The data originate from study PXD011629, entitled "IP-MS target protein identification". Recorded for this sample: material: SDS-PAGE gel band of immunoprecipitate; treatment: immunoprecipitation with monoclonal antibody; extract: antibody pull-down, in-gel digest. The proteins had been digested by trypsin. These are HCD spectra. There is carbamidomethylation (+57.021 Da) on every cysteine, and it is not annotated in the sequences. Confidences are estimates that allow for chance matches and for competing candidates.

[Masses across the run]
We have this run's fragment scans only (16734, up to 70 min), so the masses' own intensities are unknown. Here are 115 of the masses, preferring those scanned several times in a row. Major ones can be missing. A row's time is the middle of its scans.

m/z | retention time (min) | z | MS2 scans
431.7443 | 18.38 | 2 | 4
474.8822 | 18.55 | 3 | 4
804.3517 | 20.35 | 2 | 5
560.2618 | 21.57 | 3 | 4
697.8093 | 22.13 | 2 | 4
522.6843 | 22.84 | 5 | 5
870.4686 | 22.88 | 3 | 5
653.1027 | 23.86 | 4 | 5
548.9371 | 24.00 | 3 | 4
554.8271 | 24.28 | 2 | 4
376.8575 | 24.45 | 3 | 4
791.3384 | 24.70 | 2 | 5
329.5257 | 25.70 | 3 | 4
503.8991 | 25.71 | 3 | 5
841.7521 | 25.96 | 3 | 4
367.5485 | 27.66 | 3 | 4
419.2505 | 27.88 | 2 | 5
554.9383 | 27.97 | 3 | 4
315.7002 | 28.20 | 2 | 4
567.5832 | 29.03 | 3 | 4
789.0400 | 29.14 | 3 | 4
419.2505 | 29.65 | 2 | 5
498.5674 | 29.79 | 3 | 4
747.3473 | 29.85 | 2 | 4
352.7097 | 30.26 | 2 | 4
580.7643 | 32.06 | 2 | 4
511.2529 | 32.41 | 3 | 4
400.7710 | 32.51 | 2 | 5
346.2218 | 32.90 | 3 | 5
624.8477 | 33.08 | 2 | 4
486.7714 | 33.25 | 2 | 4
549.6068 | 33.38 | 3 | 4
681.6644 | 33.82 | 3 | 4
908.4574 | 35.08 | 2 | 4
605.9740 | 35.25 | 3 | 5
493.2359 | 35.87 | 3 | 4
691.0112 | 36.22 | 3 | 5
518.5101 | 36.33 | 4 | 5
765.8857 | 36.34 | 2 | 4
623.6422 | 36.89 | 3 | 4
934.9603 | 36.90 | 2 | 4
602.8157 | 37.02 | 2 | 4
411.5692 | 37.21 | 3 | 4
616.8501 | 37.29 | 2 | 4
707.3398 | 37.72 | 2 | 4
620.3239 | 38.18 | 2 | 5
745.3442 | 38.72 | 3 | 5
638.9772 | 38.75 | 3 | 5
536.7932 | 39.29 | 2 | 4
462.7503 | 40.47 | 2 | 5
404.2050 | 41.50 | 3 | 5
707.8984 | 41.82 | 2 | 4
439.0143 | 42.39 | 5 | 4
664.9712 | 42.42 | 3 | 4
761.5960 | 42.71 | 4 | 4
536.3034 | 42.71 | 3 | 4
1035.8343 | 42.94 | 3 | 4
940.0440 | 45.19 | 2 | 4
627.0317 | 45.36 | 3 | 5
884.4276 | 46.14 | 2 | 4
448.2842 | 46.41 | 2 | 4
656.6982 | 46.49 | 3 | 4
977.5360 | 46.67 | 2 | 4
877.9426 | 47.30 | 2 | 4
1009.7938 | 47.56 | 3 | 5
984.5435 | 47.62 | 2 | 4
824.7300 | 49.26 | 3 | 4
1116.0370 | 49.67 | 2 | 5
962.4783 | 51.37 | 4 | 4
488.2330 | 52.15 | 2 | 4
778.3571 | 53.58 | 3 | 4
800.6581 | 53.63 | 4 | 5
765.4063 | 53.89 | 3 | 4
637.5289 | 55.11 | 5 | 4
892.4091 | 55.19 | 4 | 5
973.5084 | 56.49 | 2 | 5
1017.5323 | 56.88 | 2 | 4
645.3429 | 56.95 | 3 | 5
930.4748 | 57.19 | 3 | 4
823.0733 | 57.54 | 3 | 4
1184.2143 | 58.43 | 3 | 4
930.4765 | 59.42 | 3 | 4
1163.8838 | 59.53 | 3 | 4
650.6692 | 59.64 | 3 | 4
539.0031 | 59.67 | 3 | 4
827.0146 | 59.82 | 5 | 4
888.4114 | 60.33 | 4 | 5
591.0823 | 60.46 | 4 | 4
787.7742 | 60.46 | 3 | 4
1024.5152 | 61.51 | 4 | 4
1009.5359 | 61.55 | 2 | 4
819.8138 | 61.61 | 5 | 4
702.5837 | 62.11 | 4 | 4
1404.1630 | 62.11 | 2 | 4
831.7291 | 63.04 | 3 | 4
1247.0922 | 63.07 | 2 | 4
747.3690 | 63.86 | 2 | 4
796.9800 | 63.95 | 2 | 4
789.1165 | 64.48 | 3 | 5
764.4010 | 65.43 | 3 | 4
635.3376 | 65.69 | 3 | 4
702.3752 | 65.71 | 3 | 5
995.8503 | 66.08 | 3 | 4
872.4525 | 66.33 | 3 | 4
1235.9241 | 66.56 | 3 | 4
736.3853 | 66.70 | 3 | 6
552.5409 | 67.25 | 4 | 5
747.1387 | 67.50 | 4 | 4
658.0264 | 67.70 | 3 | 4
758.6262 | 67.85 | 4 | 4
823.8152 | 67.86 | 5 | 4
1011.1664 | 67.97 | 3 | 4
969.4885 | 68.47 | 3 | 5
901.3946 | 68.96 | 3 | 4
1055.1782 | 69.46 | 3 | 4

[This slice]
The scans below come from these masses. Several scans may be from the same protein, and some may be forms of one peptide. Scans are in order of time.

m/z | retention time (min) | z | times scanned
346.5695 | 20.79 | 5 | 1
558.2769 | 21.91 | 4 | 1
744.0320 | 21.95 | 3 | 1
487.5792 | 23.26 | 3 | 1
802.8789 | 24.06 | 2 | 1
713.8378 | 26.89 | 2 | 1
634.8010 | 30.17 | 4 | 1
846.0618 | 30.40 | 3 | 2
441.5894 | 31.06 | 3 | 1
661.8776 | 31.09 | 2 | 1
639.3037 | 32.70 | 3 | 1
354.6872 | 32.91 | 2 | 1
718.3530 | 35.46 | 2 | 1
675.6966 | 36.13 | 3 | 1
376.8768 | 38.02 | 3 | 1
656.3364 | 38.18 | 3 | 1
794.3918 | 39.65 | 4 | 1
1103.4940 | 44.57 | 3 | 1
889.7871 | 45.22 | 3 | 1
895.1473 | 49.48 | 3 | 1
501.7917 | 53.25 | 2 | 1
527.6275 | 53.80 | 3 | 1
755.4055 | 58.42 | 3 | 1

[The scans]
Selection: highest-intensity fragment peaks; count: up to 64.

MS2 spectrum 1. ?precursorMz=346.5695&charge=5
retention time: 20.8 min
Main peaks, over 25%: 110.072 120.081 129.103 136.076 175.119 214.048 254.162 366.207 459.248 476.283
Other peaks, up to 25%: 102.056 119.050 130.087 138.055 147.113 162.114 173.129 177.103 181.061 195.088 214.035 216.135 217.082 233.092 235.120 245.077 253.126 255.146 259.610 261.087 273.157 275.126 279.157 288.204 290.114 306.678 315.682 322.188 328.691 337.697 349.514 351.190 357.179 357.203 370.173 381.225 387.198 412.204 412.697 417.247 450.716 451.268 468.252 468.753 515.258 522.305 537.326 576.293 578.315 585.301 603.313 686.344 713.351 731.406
Annotation: y1 +K = 147.113 | y3 +PH = 381.225 | y4 +R = 537.326 | y5²⁺ +H = 337.697 | y6 +G = 731.406 | y6²⁺ = 366.207 | y8²⁺ +GF = 468.252 | b2 +SK = 216.135 | b3 +G = 273.157 | b4 +N = 387.198 | y1-H2O = 129.103 | y1-NH3 = 130.087 | b3-H2O = 255.146 | b4-NH3 = 370.173 | internal GHR = 351.190 | immonium E = 102.056 | immonium H = 110.072 | immonium F = 120.081 | immonium Y = 136.076 | y8²⁺ M+1 = 468.753
Proposed peptide: SKGNYDEGFGHRPHK
Certainty: 99%

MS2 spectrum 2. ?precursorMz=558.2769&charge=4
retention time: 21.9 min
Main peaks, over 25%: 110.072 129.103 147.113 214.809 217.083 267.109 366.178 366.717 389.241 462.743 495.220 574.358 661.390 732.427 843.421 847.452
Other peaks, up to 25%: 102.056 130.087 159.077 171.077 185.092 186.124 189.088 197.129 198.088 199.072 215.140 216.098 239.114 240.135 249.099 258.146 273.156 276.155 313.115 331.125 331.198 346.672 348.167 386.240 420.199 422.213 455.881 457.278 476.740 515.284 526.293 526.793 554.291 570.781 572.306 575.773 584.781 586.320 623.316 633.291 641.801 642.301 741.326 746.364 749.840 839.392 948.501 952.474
Annotation: y1 +K = 147.113 | y2 +E = 276.155 | y3 +I = 389.241 | y5 +GK = 574.358 | y6 +S = 661.390 | y6²⁺ = 331.198 | y7 +A = 732.427 | y7²⁺ = 366.717 | y8 +D = 847.452 | y9 +T = 948.501 | b2 +HE = 267.109 | b3 +V = 366.178 | b4 +E = 495.220 | b5 +K = 623.316 | b7 +SE = 839.392 | b7²⁺ = 420.199 | b8 +I = 952.474 | b8²⁺ = 476.740 | b10²⁺ +SE = 584.781 | b11²⁺ +N = 641.801 | b13²⁺ +TD = 749.840 | y1-H2O = 129.103 | y1-NH3 = 130.087 | y2-H2O = 258.146 | b2-H2O = 249.099 | b3-H2O = 348.167 | b6-H2O²⁺ = 346.672 | b10-H2O²⁺ = 575.773 | b11-NH3²⁺ = 633.291 | b13-NH3²⁺ = 741.326 | a2 = 239.114 | internal AS = 159.077 | internal GK = 186.124 | internal SE-CO = 189.088 | internal NT-H2O = 198.088 | internal SE-H2O = 199.072 | internal NT = 216.098 | internal SE = 217.083 | internal SGK = 273.156 | internal SEN-H2O = 313.115 | internal SEN = 331.125 | internal SGKI = 386.240 | immonium E = 102.056 | immonium H = 110.072 | b11²⁺ M+1 = 642.301
Proposed peptide: HEVEKSEISENTDASGKIEK
Certainty: 99%

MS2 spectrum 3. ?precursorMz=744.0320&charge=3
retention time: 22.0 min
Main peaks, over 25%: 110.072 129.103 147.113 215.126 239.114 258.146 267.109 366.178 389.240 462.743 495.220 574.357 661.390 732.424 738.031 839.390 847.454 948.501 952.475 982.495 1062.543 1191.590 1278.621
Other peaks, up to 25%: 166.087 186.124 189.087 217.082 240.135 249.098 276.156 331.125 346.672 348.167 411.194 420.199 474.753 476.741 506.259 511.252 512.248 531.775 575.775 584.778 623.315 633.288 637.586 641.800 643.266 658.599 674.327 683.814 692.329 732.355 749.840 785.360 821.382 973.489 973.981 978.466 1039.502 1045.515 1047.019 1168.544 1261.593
The same neutral mass as scan 2, in a different charge state and at about the same time. Recurring here: scan 2's y1, y2, y3, y5, y6, y7, y8 and y9.
Annotation: y1 +K = 147.113 | y2 +E = 276.156 | y3 +I = 389.240 | y5 +GK = 574.357 | y6 +S = 661.390 | y7 +A = 732.424 | y8 +D = 847.454 | y9 +T = 948.501 | y9²⁺ = 474.753 | y10 +N = 1062.543 | y10²⁺ = 531.775 | y11 +E = 1191.590 | y12 +S = 1278.621 | y18²⁺ = 982.495 | y19²⁺ +E = 1047.019 | b2 +HE = 267.109 | b3 +V = 366.178 | b4 +E = 495.220 | b5 +K = 623.315 | b7 +SE = 839.390 | b7²⁺ = 420.199 | b8 +I = 952.475 | b8²⁺ = 476.741 | b9 +S = 1039.502 | b10 +E = 1168.544 | b10²⁺ = 584.778 | b11²⁺ +N = 641.800 | b12²⁺ +T = 692.329 | b13²⁺ +D = 749.840 | b14²⁺ +A = 785.360 | y1-H2O = 129.103 | y2-H2O = 258.146 | y10-NH3 = 1045.515 | y12-NH3 = 1261.593 | y18-H2O²⁺ = 973.489 | y18-NH3²⁺ = 973.981 | b2-H2O = 249.098 | b3-H2O = 348.167 | b6-H2O²⁺ = 346.672 | b7-H2O = 821.382 | b7-H2O²⁺ = 411.194 | b9-H2O²⁺ = 511.252 | b10-H2O²⁺ = 575.775 | b11-NH3²⁺ = 633.288 | b12-NH3²⁺ = 683.814 | a2 = 239.114 | prec-H2O³⁺ = 738.031 | internal GK = 186.124 | internal SE-CO = 189.087 | internal SE = 217.082 | internal SEN = 331.125 | immonium H = 110.072
Proposed peptide: HEVEKSEISENTDASGKIEK
Certainty: 99%

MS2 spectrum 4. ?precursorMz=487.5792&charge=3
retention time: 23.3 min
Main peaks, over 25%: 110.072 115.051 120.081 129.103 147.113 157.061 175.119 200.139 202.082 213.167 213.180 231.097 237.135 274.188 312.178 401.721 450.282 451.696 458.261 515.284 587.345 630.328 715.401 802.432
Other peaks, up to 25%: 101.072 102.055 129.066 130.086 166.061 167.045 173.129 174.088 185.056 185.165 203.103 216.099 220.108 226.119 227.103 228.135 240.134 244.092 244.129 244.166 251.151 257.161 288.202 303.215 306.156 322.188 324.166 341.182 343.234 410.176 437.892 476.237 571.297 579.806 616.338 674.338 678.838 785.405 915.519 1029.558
Annotation: y1 +K = 147.113 | y2 +R = 303.215 | y3 +F = 450.282 | y4 +H = 587.345 | y5 +Q = 715.401 | y6 +S = 802.432 | y6²⁺ = 401.721 | y7 +L = 915.519 | y7²⁺ = 458.261 | y8 +N = 1029.558 | y8²⁺ = 515.284 | y9²⁺ +E = 579.806 | y10²⁺ +T = 630.328 | b2 +SN = 202.082 | y1-H2O = 129.103 | y1-NH3 = 130.086 | y6-NH3 = 785.405 | y9-NH3²⁺ = 571.297 | y11-NH3²⁺ = 678.838 | b2-NH3 = 185.056 | a2 = 174.088 | internal NL-CO = 200.139 | internal TE-CO = 203.103 | internal NT = 216.099 | internal NL = 228.135 | internal TE = 231.097 | internal EN = 244.092 | immonium Q = 101.072 | immonium E = 102.055 | immonium H = 110.072 | immonium F = 120.081
Proposed peptide: SNTENLSQHFRK
Certainty: 99%

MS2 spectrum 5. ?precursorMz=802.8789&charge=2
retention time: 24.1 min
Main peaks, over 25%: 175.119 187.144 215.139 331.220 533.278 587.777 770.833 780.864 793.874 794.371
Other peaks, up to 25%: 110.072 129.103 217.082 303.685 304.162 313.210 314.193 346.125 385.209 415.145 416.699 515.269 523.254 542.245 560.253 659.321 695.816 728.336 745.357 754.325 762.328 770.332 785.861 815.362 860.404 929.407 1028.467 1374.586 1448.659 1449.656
Annotation: y1 +R = 175.119 | y2 +R = 331.220 | y4 +SD = 533.278 | y6 +PD = 745.357 | y7²⁺ +S = 416.699 | y9²⁺ +VN = 523.254 | y10²⁺ +E = 587.777 | y12²⁺ +TD = 695.816 | b2 +TL = 215.139 | b5 +TDE = 560.253 | b6 +V = 659.321 | b8 +NS = 860.404 | y2-H2O = 313.210 | y2-NH3 = 314.193 | y4-H2O = 515.269 | y6-NH3 = 728.336 | y7-NH3 = 815.362 | y8-NH3 = 929.407 | y9-NH3 = 1028.467 | b5-H2O = 542.245 | a2 = 187.144 | prec-H2O²⁺ = 793.874 | prec-NH3²⁺ = 794.371 | internal TD = 217.082 | internal TDE = 346.125 | internal PDSD = 415.145
Proposed peptide: TLTDEVNSPDSDRR
Certainty: 99%

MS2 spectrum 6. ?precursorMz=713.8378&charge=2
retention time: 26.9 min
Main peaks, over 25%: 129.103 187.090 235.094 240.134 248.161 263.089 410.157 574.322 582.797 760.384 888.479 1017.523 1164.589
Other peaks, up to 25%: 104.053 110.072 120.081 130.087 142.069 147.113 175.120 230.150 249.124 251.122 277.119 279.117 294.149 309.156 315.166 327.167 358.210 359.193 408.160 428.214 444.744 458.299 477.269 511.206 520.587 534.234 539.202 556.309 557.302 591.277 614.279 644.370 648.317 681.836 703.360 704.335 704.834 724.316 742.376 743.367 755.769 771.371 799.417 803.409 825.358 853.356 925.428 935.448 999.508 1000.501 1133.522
Annotation: y1 +K = 147.113 | y2 +T = 248.161 | y4 +TQ = 477.269 | y5 +P = 574.322 | y6 +E = 703.360 | y7 +G = 760.384 | y8 +K = 888.479 | y8²⁺ = 444.744 | y9 +E = 1017.523 | y10 +F = 1164.589 | y10²⁺ = 582.797 | y11²⁺ +M = 648.317 | b2 +MM = 263.089 | b3 +F = 410.157 | b4 +E = 539.202 | b6 +KG = 724.316 | b7 +E = 853.356 | y1-H2O = 129.103 | y1-NH3 = 130.087 | y2-H2O = 230.150 | y3-H2O = 358.210 | y3-NH3 = 359.193 | y5-H2O = 556.309 | y7-H2O = 742.376 | y9-H2O = 999.508 | y9-NH3 = 1000.501 | a2 = 235.094 | a4 = 511.206 | prec-H2O²⁺ = 704.834 | internal FE-CO = 249.124 | internal MF-CO = 251.122 | internal FE = 277.119 | internal MF = 279.117 | internal PTQ-H2O = 309.156 | internal EKG = 315.166 | internal PTQ = 327.167 | internal MFE = 408.160 | internal PTQT = 428.214 | immonium M = 104.053 | immonium F = 120.081
Proposed peptide: MMFEKGEPTQTK
Certainty: 99%

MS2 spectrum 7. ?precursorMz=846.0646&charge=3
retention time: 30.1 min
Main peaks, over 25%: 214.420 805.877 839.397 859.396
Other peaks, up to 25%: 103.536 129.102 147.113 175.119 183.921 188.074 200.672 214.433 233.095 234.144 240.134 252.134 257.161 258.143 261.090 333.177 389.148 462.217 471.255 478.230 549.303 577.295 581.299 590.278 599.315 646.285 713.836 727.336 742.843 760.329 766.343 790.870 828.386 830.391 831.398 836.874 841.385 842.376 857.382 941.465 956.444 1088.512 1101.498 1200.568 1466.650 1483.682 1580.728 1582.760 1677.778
Annotation: y1 +K = 147.113 | y3 +GE = 333.177 | y4 +E = 462.217 | y5 +Q = 590.278 | y6 +H = 727.336 | y7 +T = 828.386 | y8 +I = 941.465 | y9 +C = 1101.498 | y10 +V = 1200.568 | y12²⁺ +PE = 713.836 | y13 +G = 1483.682 | y14 +P = 1580.728 | y14²⁺ = 790.870 | y15 +P = 1677.778 | y15²⁺ = 839.397 | b2 +ME = 261.090 | b3 +Q = 389.148 | b5 +KE = 646.285 | b6 +N = 760.329 | b7 +V = 859.396 | b8 +P = 956.444 | y1-H2O = 129.102 | y2-H2O = 258.143 | y13-NH3 = 1466.650 | y15-H2O²⁺ = 830.391 | b7-H2O = 841.385 | b7-NH3 = 842.376 | a2 = 233.095 | a7 = 831.398 | internal PPG = 252.134 | internal QK = 257.161 | internal KENV = 471.255 | internal PPGPE = 478.230 | internal PPGPEV = 577.295
Proposed peptide: MEQKENVPPGPEVCITHQEGEK
Certainty: 99%

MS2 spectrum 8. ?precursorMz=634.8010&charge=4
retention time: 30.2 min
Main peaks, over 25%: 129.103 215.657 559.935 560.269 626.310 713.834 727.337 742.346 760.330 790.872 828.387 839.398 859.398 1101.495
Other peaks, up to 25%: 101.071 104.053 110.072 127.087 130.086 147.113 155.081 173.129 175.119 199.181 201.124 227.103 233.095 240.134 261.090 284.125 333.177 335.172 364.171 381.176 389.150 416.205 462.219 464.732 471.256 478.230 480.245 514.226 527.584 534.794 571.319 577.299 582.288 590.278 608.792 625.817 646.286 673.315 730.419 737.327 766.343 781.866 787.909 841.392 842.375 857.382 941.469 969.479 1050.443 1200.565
The same neutral mass as scan 7, in a different charge state and at about the same time. The peaks in common include that scan's y6, y7, y8, y9, y10, y12²⁺, y14²⁺ and y15²⁺.
Annotation: y1 +K = 147.113 | y3 +GE = 333.177 | y4 +E = 462.219 | y5 +Q = 590.278 | y6 +H = 727.337 | y6²⁺ = 364.171 | y7 +T = 828.387 | y8 +I = 941.469 | y9 +C = 1101.495 | y10 +V = 1200.565 | y12²⁺ +PE = 713.834 | y13²⁺ +G = 742.346 | y14²⁺ +P = 790.872 | y14³⁺ = 527.584 | y15²⁺ +P = 839.398 | y15³⁺ = 559.935 | b2 +ME = 261.090 | b3 +Q = 389.150 | b5 +KE = 646.286 | b6 +N = 760.330 | b7 +V = 859.398 | y1-H2O = 129.103 | y1-NH3 = 130.086 | y14-H2O²⁺ = 781.866 | b7-H2O = 841.392 | b7-NH3 = 842.375 | a2 = 233.095 | internal PG-CO = 127.087 | internal PG = 155.081 | internal PE = 227.103 | internal GPE = 284.125 | internal PGPE = 381.176 | internal KENV = 471.256 | internal PPGPE = 478.230 | internal PGPEV = 480.245 | internal PPGPEV = 577.299 | immonium Q = 101.071 | immonium M = 104.053 | immonium H = 110.072 | y15³⁺ M+1 = 560.269
Proposed peptide: MEQKENVPPGPEVCITHQEGEK
Certainty: 99%

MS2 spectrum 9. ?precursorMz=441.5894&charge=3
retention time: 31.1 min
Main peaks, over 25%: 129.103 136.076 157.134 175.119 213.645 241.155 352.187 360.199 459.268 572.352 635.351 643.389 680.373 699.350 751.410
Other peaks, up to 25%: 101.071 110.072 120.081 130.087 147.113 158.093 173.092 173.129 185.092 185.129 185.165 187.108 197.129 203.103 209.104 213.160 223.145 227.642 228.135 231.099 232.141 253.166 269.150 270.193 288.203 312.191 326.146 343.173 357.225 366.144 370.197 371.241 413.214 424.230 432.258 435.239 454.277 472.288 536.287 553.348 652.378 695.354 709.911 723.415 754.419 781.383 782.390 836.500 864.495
Annotation: y1 +R = 175.119 | y2 +G = 232.141 | y3 +Q = 360.199 | y4 +V = 459.268 | y5 +L = 572.352 | y6 +A = 643.389 | b2 +LR = 270.193 | b3 +S = 357.225 | b4 +P = 454.277 | b4²⁺ = 227.642 | b6 +PE = 680.373 | b7 +A = 751.410 | b8 +L = 864.495 | y1-NH3 = 158.093 | y3-NH3 = 343.173 | y7-H2O = 754.419 | b2-NH3 = 253.166 | a6 = 652.378 | a7 = 723.415 | a8 = 836.500 | immonium Q = 101.071
Proposed peptide: LRSPPEALVQGR
Certainty: 99%

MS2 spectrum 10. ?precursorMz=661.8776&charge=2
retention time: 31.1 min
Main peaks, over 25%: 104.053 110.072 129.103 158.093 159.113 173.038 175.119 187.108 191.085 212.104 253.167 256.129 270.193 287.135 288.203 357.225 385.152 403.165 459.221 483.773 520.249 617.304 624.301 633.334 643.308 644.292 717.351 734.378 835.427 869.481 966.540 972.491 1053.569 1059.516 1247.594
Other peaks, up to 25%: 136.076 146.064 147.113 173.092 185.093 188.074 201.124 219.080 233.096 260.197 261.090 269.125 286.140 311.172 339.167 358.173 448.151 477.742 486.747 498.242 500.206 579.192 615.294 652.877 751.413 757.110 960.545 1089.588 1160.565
Same neutral mass as scan 9, in a different charge state and at about the same time. Shared peaks include that scan's b2, b3, b7 and y1.
Annotation: y1 +R = 175.119 | y8 = 869.481 | y9 +P = 966.540 | y9²⁺ = 483.773 | y10 +S = 1053.569 | b2 +LR = 270.193 | b3 +S = 357.225 | b7 = 751.413 | y1-NH3 = 158.093 | b2-NH3 = 253.167 | b7-NH3 = 734.378 | prec-H2O²⁺ = 652.877
Proposed peptide: LRSPPEALVQGR
Certainty: 90%

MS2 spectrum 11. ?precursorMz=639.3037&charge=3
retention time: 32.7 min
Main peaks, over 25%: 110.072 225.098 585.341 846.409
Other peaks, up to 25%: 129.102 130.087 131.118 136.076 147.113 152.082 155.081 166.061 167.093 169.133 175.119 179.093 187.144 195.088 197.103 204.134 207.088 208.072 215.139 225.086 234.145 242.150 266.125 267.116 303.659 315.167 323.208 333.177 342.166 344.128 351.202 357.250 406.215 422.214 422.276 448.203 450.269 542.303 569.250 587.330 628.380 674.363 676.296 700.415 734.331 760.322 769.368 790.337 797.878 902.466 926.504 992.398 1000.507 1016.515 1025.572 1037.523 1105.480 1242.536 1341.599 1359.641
Annotation: y1 +K = 147.113 | y2 +G = 204.134 | y3 +E = 333.177 | y3²⁺ = 167.093 | y4 +D = 448.203 | y6 +PM = 676.296 | y7 +N = 790.337 | y9 +SD = 992.398 | y10 +I = 1105.480 | y11 +H = 1242.536 | y12 +V = 1341.599 | y14²⁺ +PV = 769.368 | y15²⁺ +G = 797.878 | y16²⁺ +P = 846.409 | b2 +SH = 225.098 | b7 = 674.363 | b8²⁺ +H = 406.215 | y1-H2O = 129.102 | y1-NH3 = 130.087 | y3-H2O = 315.167 | b2-H2O = 207.088 | a2 = 197.103 | internal PG = 155.081 | internal PMD = 344.128 | internal PGPV = 351.202 | internal PGPVV = 450.269 | internal PGPVVH = 587.330 | immonium H = 110.072
Proposed peptide: SHPGPVVHISDNPMDEGK
Certainty: 99%

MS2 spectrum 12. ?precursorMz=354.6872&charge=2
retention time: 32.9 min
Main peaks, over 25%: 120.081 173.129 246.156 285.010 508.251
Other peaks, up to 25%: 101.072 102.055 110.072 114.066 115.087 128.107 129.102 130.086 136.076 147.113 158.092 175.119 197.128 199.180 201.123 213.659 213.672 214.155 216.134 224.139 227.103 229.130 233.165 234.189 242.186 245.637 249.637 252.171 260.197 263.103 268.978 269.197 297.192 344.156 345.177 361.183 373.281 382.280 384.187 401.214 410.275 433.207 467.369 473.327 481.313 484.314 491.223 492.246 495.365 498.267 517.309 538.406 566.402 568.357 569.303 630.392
Annotation: no ion series assigned
Proposed peptide: no reliable match

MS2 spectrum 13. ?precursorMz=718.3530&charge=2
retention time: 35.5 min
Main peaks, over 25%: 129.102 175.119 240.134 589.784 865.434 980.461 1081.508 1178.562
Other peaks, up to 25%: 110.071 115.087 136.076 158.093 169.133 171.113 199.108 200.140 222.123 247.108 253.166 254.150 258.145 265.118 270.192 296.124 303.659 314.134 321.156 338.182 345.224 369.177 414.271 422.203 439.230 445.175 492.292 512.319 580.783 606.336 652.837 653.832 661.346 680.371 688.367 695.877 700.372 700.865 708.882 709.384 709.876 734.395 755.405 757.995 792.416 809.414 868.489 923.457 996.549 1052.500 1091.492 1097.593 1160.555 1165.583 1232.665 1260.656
Annotation: y1 +R = 175.119 | y3 +GL = 345.224 | y4 +F = 492.292 | y5 +N = 606.336 | y6 +Q = 734.395 | y7 +M = 865.434 | y8 +D = 980.461 | y9 +T = 1081.508 | y10 +P = 1178.562 | y10²⁺ = 589.784 | y11²⁺ +K = 653.832 | b2 +EK = 258.145 | b9 = 1091.492 | y1-NH3 = 158.093 | y2-H2O = 270.192 | y10-H2O = 1160.555 | y10-H2O²⁺ = 580.783 | b2-H2O = 240.134 | internal GL = 171.113 | internal PT = 199.108 | internal PTD-H2O = 296.124 | internal PTD = 314.134 | internal PTDM = 445.175
Proposed peptide: EKPTDMQNFGLR
Certainty: 99%

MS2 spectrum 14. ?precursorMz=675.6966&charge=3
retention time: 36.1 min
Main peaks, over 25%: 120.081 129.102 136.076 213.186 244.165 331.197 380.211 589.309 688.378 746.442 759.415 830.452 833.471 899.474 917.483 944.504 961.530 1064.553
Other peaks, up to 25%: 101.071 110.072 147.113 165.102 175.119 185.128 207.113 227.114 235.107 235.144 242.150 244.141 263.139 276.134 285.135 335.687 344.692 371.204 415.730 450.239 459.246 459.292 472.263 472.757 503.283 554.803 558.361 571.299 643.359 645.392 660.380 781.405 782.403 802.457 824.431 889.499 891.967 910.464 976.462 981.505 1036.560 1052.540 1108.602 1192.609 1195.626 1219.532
Annotation: y1 +K = 147.113 | y2 +P = 244.165 | y3 +S = 331.197 | y4 +K = 459.292 | y5 +V = 558.361 | y6 +S = 645.392 | y7 +T = 746.442 | y8 +S = 833.471 | y9 +Q = 961.530 | y10 +F = 1108.602 | y10²⁺ = 554.803 | y11 +S = 1195.626 | b2 +SR = 244.141 | b5 +PFT = 589.309 | b6 +V = 688.378 | b6²⁺ = 344.692 | b7 +A = 759.415 | b7²⁺ = 380.211 | b8 +A = 830.452 | b8²⁺ = 415.730 | b9 +S = 917.483 | b9²⁺ = 459.246 | b10 +F = 1064.553 | b11 +Q = 1192.609 | y1-H2O = 129.102 | y9-NH3 = 944.504 | y9-H2O²⁺ = 472.263 | y9-NH3²⁺ = 472.757 | b2-NH3 = 227.114 | b5-H2O = 571.299 | b6-H2O²⁺ = 335.687 | b7-H2O²⁺ = 371.204 | b9-H2O = 899.474 | b9-H2O²⁺ = 450.239 | a6 = 660.380 | a8 = 802.457 | a10 = 1036.560 | internal SF-CO = 207.113 | internal SF = 235.107 | internal VAA = 242.150 | internal FQ = 276.134 | immonium Q = 101.071 | immonium F = 120.081
Proposed peptide: SRPFTVAASFQSTSVKSPK
Certainty: 99%

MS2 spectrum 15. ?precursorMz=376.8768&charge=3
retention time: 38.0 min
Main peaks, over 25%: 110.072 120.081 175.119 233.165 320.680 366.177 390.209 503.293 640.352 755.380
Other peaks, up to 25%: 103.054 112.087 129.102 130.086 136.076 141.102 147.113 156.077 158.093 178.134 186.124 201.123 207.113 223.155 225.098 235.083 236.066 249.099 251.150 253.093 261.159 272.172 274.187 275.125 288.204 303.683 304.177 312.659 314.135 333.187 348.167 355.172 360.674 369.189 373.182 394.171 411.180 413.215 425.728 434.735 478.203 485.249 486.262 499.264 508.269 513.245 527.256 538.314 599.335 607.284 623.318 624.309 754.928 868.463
Annotation: y1 +R = 175.119 | y3 +GT = 333.187 | y4 +G = 390.209 | y5 +I = 503.293 | y6 +H = 640.352 | y6²⁺ = 320.680 | y7 +D = 755.380 | y8 +L = 868.463 | y8²⁺ = 434.735 | y9²⁺ +F = 508.269 | b2 +IF = 261.159 | y1-NH3 = 158.093 | y4-NH3 = 373.182 | y5-NH3 = 486.262 | y7-H2O²⁺ = 369.189 | y8-H2O²⁺ = 425.728 | y9-H2O²⁺ = 499.264 | a2 = 233.165 | internal HI-CO = 223.155 | internal DH-CO = 225.098 | internal HI = 251.150 | internal DH = 253.093 | internal LDH = 366.177 | internal FLDH = 513.245 | immonium H = 110.072 | immonium R-NH3 = 112.087 | immonium F = 120.081
Proposed peptide: IFLDHIGGTR
Certainty: 99%

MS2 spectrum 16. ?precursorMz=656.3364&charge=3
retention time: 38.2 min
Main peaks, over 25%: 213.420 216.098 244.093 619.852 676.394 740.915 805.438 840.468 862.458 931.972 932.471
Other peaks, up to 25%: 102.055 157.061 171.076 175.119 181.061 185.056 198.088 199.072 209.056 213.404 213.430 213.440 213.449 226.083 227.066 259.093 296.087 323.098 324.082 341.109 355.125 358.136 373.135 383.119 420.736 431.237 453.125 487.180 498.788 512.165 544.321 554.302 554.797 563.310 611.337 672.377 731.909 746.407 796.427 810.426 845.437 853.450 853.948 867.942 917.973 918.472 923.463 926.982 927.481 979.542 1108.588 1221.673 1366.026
Annotation: y1 +R = 175.119 | y4 +ANA = 431.237 | y5 +L = 544.321 | y6 +Q = 672.377 | y8 +PA = 840.468 | y8²⁺ = 420.736 | y9²⁺ +R = 498.788 | y10²⁺ +E = 563.310 | y11²⁺ +L = 619.852 | y12²⁺ +I = 676.394 | y13²⁺ +E = 740.915 | y14²⁺ +E = 805.438 | y15²⁺ +N = 862.458 | y16²⁺ +E = 926.982 | b2 +NE = 244.093 | b3 +N = 358.136 | b4 +E = 487.180 | y9-NH3 = 979.542 | y10-NH3 = 1108.588 | y10-H2O²⁺ = 554.302 | y10-NH3²⁺ = 554.797 | y11-NH3 = 1221.673 | y11-NH3²⁺ = 611.337 | y13-H2O²⁺ = 731.909 | y14-H2O²⁺ = 796.427 | y15-H2O²⁺ = 853.450 | y15-NH3²⁺ = 853.948 | y16-H2O²⁺ = 917.973 | y16-NH3²⁺ = 918.472 | b2-H2O = 226.083 | b2-NH3 = 227.066 | b3-NH3 = 341.109 | a2 = 216.098 | internal EE = 259.093 | internal ENE-H2O = 355.125 | internal ENE = 373.135 | immonium E = 102.055
Proposed peptide: NENEEILERPAQLANAR
Certainty: 99%

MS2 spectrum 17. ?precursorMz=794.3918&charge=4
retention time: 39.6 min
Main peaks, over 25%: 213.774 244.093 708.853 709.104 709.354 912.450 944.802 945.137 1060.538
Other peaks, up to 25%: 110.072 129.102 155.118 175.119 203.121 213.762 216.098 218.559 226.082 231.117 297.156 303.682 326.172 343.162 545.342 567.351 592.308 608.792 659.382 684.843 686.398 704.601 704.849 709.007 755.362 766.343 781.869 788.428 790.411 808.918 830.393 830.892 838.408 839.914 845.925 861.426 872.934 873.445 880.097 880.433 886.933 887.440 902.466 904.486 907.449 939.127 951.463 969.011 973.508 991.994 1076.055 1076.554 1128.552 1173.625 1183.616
Annotation: y1 +R = 175.119 | y5 = 545.342 | y6 +N = 659.382 | y7 +E = 788.428 | y8 +N = 902.466 | y9 +A = 973.508 | y10 +S = 1060.538 | y11 +I = 1173.625 | y15²⁺ = 808.918 | y16²⁺ +Q = 872.934 | y18²⁺ +TH = 991.994 | y20²⁺ +CI = 1128.552 | y24³⁺ = 880.097 | y25³⁺ +P = 912.450 | y26³⁺ +P = 944.802 | y26⁴⁺ = 708.853 | b2 +EN = 244.093 | b3 +V = 343.162 | b2-H2O = 226.082 | a2 = 216.098 | internal PEV = 326.172 | immonium H = 110.072 | y26⁴⁺ M+1 = 709.104 | y26⁴⁺ M+2 = 709.354 | y24³⁺ M+1 = 880.433 | y26³⁺ M+1 = 945.137
Proposed peptide: ENVPPGPEVCITHQEGEKISANENSLAVR
Certainty: 99%

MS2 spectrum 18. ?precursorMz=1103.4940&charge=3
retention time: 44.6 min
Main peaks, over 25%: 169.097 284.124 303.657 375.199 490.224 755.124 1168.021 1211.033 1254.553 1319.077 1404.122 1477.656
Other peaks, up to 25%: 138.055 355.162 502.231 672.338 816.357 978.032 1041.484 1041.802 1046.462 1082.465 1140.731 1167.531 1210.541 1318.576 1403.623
Annotation: y3 +EAR = 375.199 | y4 +D = 490.224 | y14²⁺ = 816.357 | y20²⁺ = 1082.465 | y22²⁺ +GI = 1167.531 | y23²⁺ +S = 1211.033 | y24²⁺ +S = 1254.553 | y25²⁺ +E = 1319.077 | y27²⁺ +GL = 1404.122 | y28²⁺ +F = 1477.656 | b3 +ADP = 284.124 | b4 +A = 355.162 | b5 +F = 502.231 | b7 +GL = 672.338 | internal PA = 169.097
Proposed peptide: ADPAFGLESSGIAGTTSDEPERIEESGN(deam)DEAR
Certainty: 85%

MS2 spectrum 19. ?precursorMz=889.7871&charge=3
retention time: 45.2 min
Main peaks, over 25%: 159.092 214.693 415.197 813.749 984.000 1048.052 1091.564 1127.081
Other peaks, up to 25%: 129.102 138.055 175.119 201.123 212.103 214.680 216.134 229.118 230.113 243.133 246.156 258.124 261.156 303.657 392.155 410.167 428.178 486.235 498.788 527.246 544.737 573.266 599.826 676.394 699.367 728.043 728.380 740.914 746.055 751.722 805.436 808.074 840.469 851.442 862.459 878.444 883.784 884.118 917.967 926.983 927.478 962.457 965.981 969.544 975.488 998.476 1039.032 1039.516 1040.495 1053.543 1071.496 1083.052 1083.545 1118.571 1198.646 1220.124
Relative to scan 16, this peptide measures about 700.35 Da heavier. Recurring here: that scan's y1, y8, y9²⁺, y12²⁺, y13²⁺, y14²⁺, y15²⁺ and y16²⁺.
Annotation: y1 +R = 175.119 | y2 +A = 246.156 | y8 = 840.469 | y9²⁺ +R = 498.788 | y12²⁺ +ILE = 676.394 | y13²⁺ +E = 740.914 | y14²⁺ +E = 805.436 | y15²⁺ +N = 862.459 | y16²⁺ +E = 926.983 | y17²⁺ +N = 984.000 | y18²⁺ +K = 1048.052 | y19²⁺ +S = 1091.564 | y20²⁺ +A = 1127.081 | y20³⁺ = 751.722 | y21²⁺ +W = 1220.124 | y21³⁺ = 813.749 | y22³⁺ +L = 851.442 | b2 +DL = 229.118 | b3 +W = 415.197 | b4 +A = 486.235 | b5 +S = 573.266 | y16-H2O²⁺ = 917.967 | y17-NH3²⁺ = 975.488 | y19-NH3²⁺ = 1083.052 | y20-NH3²⁺ = 1118.571 | a2 = 201.123 | prec-H2O³⁺ = 883.784 | prec-NH3³⁺ = 884.118 | internal SK = 216.134 | internal EI = 243.133 | internal WA = 258.124 | immonium W = 159.092 | y16²⁺ M+1 = 927.478 | y19-NH3²⁺ M+1 = 1083.545
Proposed peptide: DLWASKNENEEILERPAQLANAR
Certainty: 99%

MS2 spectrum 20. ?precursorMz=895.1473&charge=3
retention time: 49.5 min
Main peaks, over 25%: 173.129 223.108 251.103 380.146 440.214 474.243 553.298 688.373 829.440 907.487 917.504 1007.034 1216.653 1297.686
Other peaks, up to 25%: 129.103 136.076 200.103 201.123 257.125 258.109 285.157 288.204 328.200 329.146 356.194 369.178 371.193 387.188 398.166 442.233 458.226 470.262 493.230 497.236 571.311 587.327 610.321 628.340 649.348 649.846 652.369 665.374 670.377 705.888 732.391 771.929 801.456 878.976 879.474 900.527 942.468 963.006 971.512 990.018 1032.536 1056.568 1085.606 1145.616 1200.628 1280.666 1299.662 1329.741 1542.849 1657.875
Annotation: no ion series assigned
Proposed peptide: no confident match

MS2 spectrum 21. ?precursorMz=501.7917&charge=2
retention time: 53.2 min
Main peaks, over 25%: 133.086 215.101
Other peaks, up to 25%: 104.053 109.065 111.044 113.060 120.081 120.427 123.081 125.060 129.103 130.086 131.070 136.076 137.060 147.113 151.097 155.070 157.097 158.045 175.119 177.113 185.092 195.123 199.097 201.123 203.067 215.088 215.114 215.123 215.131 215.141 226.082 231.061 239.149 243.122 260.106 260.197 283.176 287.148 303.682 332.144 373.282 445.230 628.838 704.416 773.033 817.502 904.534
Annotation: y1 +K = 147.113 | y2 +L = 260.197 | y3 +L = 373.282 | b2 +DV = 215.101 | y1-H2O = 129.103 | y1-NH3 = 130.086 | immonium M = 104.053
Proposed peptide: DVRQMLLK
Certainty: 30%

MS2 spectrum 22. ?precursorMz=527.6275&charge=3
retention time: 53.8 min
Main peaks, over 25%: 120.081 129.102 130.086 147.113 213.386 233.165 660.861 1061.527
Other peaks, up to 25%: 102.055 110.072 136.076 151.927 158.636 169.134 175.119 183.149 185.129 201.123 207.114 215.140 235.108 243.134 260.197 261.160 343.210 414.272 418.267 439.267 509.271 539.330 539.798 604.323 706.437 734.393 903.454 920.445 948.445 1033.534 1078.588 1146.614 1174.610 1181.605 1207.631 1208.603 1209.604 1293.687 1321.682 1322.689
Annotation: y1 +K = 147.113 | y2 +I = 260.197 | y4 +SA = 418.267 | y9 = 1078.588 | y9²⁺ = 539.798 | y10 +E = 1207.631 | y10²⁺ = 604.323 | y11²⁺ +L = 660.861 | y12²⁺ +F = 734.393 | b2 +IF = 261.160 | b11 = 1321.682 | y1-H2O = 129.102 | y1-NH3 = 130.086 | y4-NH3²⁺ = 201.123 | b8-NH3²⁺ = 509.271 | a2 = 233.165 | a11 = 1293.687 | internal AI = 185.129 | internal LE-CO = 215.140 | internal LE = 243.134 | immonium E = 102.055 | immonium F = 120.081
Proposed peptide: IFLEFERVESAIK
Certainty: 99%

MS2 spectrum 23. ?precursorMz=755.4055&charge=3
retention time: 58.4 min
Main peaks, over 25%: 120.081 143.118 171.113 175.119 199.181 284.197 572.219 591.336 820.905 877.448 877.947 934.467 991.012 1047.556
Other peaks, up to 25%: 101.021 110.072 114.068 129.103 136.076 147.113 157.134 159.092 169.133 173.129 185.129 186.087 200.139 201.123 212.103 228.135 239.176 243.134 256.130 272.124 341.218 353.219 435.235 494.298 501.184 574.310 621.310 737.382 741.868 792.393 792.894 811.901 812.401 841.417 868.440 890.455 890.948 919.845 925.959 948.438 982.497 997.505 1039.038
Annotation: y1 +R = 175.119 | y4 +PYR = 591.336 | y12²⁺ = 741.868 | y13²⁺ +T = 792.393 | y14²⁺ +G = 820.905 | y15²⁺ +L = 877.448 | y16²⁺ +N = 934.467 | y17²⁺ +L = 991.012 | y18²⁺ +L = 1047.556 | b2 +AV = 171.113 | b3 +L = 284.197 | y4-NH3 = 574.310 | y14-H2O²⁺ = 811.901 | y15-H2O²⁺ = 868.440 | y16-NH3²⁺ = 925.959 | y17-NH3²⁺ = 982.497 | y18-NH3²⁺ = 1039.038 | b5-NH3 = 494.298 | a2 = 143.118 | internal LN-CO = 200.139 | internal LN = 228.135 | internal IE = 243.134 | internal LLN = 341.218 | immonium Y = 136.076 | y14-H2O²⁺ M+1 = 812.401 | y15²⁺ M+1 = 877.947
Proposed peptide: AVLLNLGTIELYGSNDPYRR
Certainty: 90%

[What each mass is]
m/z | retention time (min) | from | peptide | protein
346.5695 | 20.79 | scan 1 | SKGNYDEGFGHRPHK | LIMA1
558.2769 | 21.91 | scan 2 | HEVEKSEISENTDASGKIEK | LIMA1
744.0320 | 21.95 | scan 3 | HEVEKSEISENTDASGKIEK | LIMA1
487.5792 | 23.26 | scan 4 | SNTENLSQHFRK | LIMA1
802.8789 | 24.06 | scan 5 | TLTDEVNSPDSDRR | SMARCC2
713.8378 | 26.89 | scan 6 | MMFEKGEPTQTK | LIMA1
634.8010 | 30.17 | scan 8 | MEQKENVPPGPEVCITHQEGEK | LIMA1
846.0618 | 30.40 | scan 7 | MEQKENVPPGPEVCITHQEGEK | LIMA1
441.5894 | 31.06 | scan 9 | LRSPPEALVQGR | LIMA1
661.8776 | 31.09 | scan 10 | LRSPPEALVQGR | LIMA1
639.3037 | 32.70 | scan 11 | SHPGPVVHISDNPMDEGK | STXBP5
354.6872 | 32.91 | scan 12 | unassigned | -
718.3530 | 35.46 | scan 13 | EKPTDMQNFGLR | SMARCC2
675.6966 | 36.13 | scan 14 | SRPFTVAASFQSTSVKSPK | LIMA1
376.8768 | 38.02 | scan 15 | IFLDHIGGTR | YPEL5
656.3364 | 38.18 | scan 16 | NENEEILERPAQLANAR | LIMA1
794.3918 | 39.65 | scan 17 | ENVPPGPEVCITHQEGEKISANENSLAVR | LIMA1
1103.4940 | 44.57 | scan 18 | ADPAFGLESSGIAGTTSDEPERIEESGN(deam)DEAR | SMARCC2
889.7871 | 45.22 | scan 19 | DLWASKNENEEILERPAQLANAR | LIMA1
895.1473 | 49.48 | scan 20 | unassigned | -
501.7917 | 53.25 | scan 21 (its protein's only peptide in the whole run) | DVRQMLLK (only a guess) | paip1, if the peptide is right (rests on one peptide)
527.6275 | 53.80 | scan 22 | IFLEFERVESAIK | RBM17
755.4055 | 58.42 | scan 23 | AVLLNLGTIELYGSNDPYRR | STXBP5

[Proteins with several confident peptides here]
- Scans 1, 2, 3, 4, 6, 7, 8, 9, 10, 14, 16, 17 and 19: 10 peptides of LIM domain and actin-binding protein 1 (LIMA1, Q9UHB6, Homo sapiens). These scans cover residues 55-66, 130-141, 170-189, 199-210, 303-335, 448-485 and 588-606 of its 759 residues.
- Scans 5, 13 and 18: 3 peptides of SWI/SNF complex subunit SMARCC2 (SMARCC2, Q8TAQ2, Homo sapiens). These scans cover residues 276-289, 567-578 and 729-760 of its 1214 residues.
- Scans 11 and 23: 2 peptides of Syntaxin-binding protein 5 (STXBP5, Q5T5C0, Homo sapiens). These scans cover residues 193-210 and 661-680 of its 1151 residues.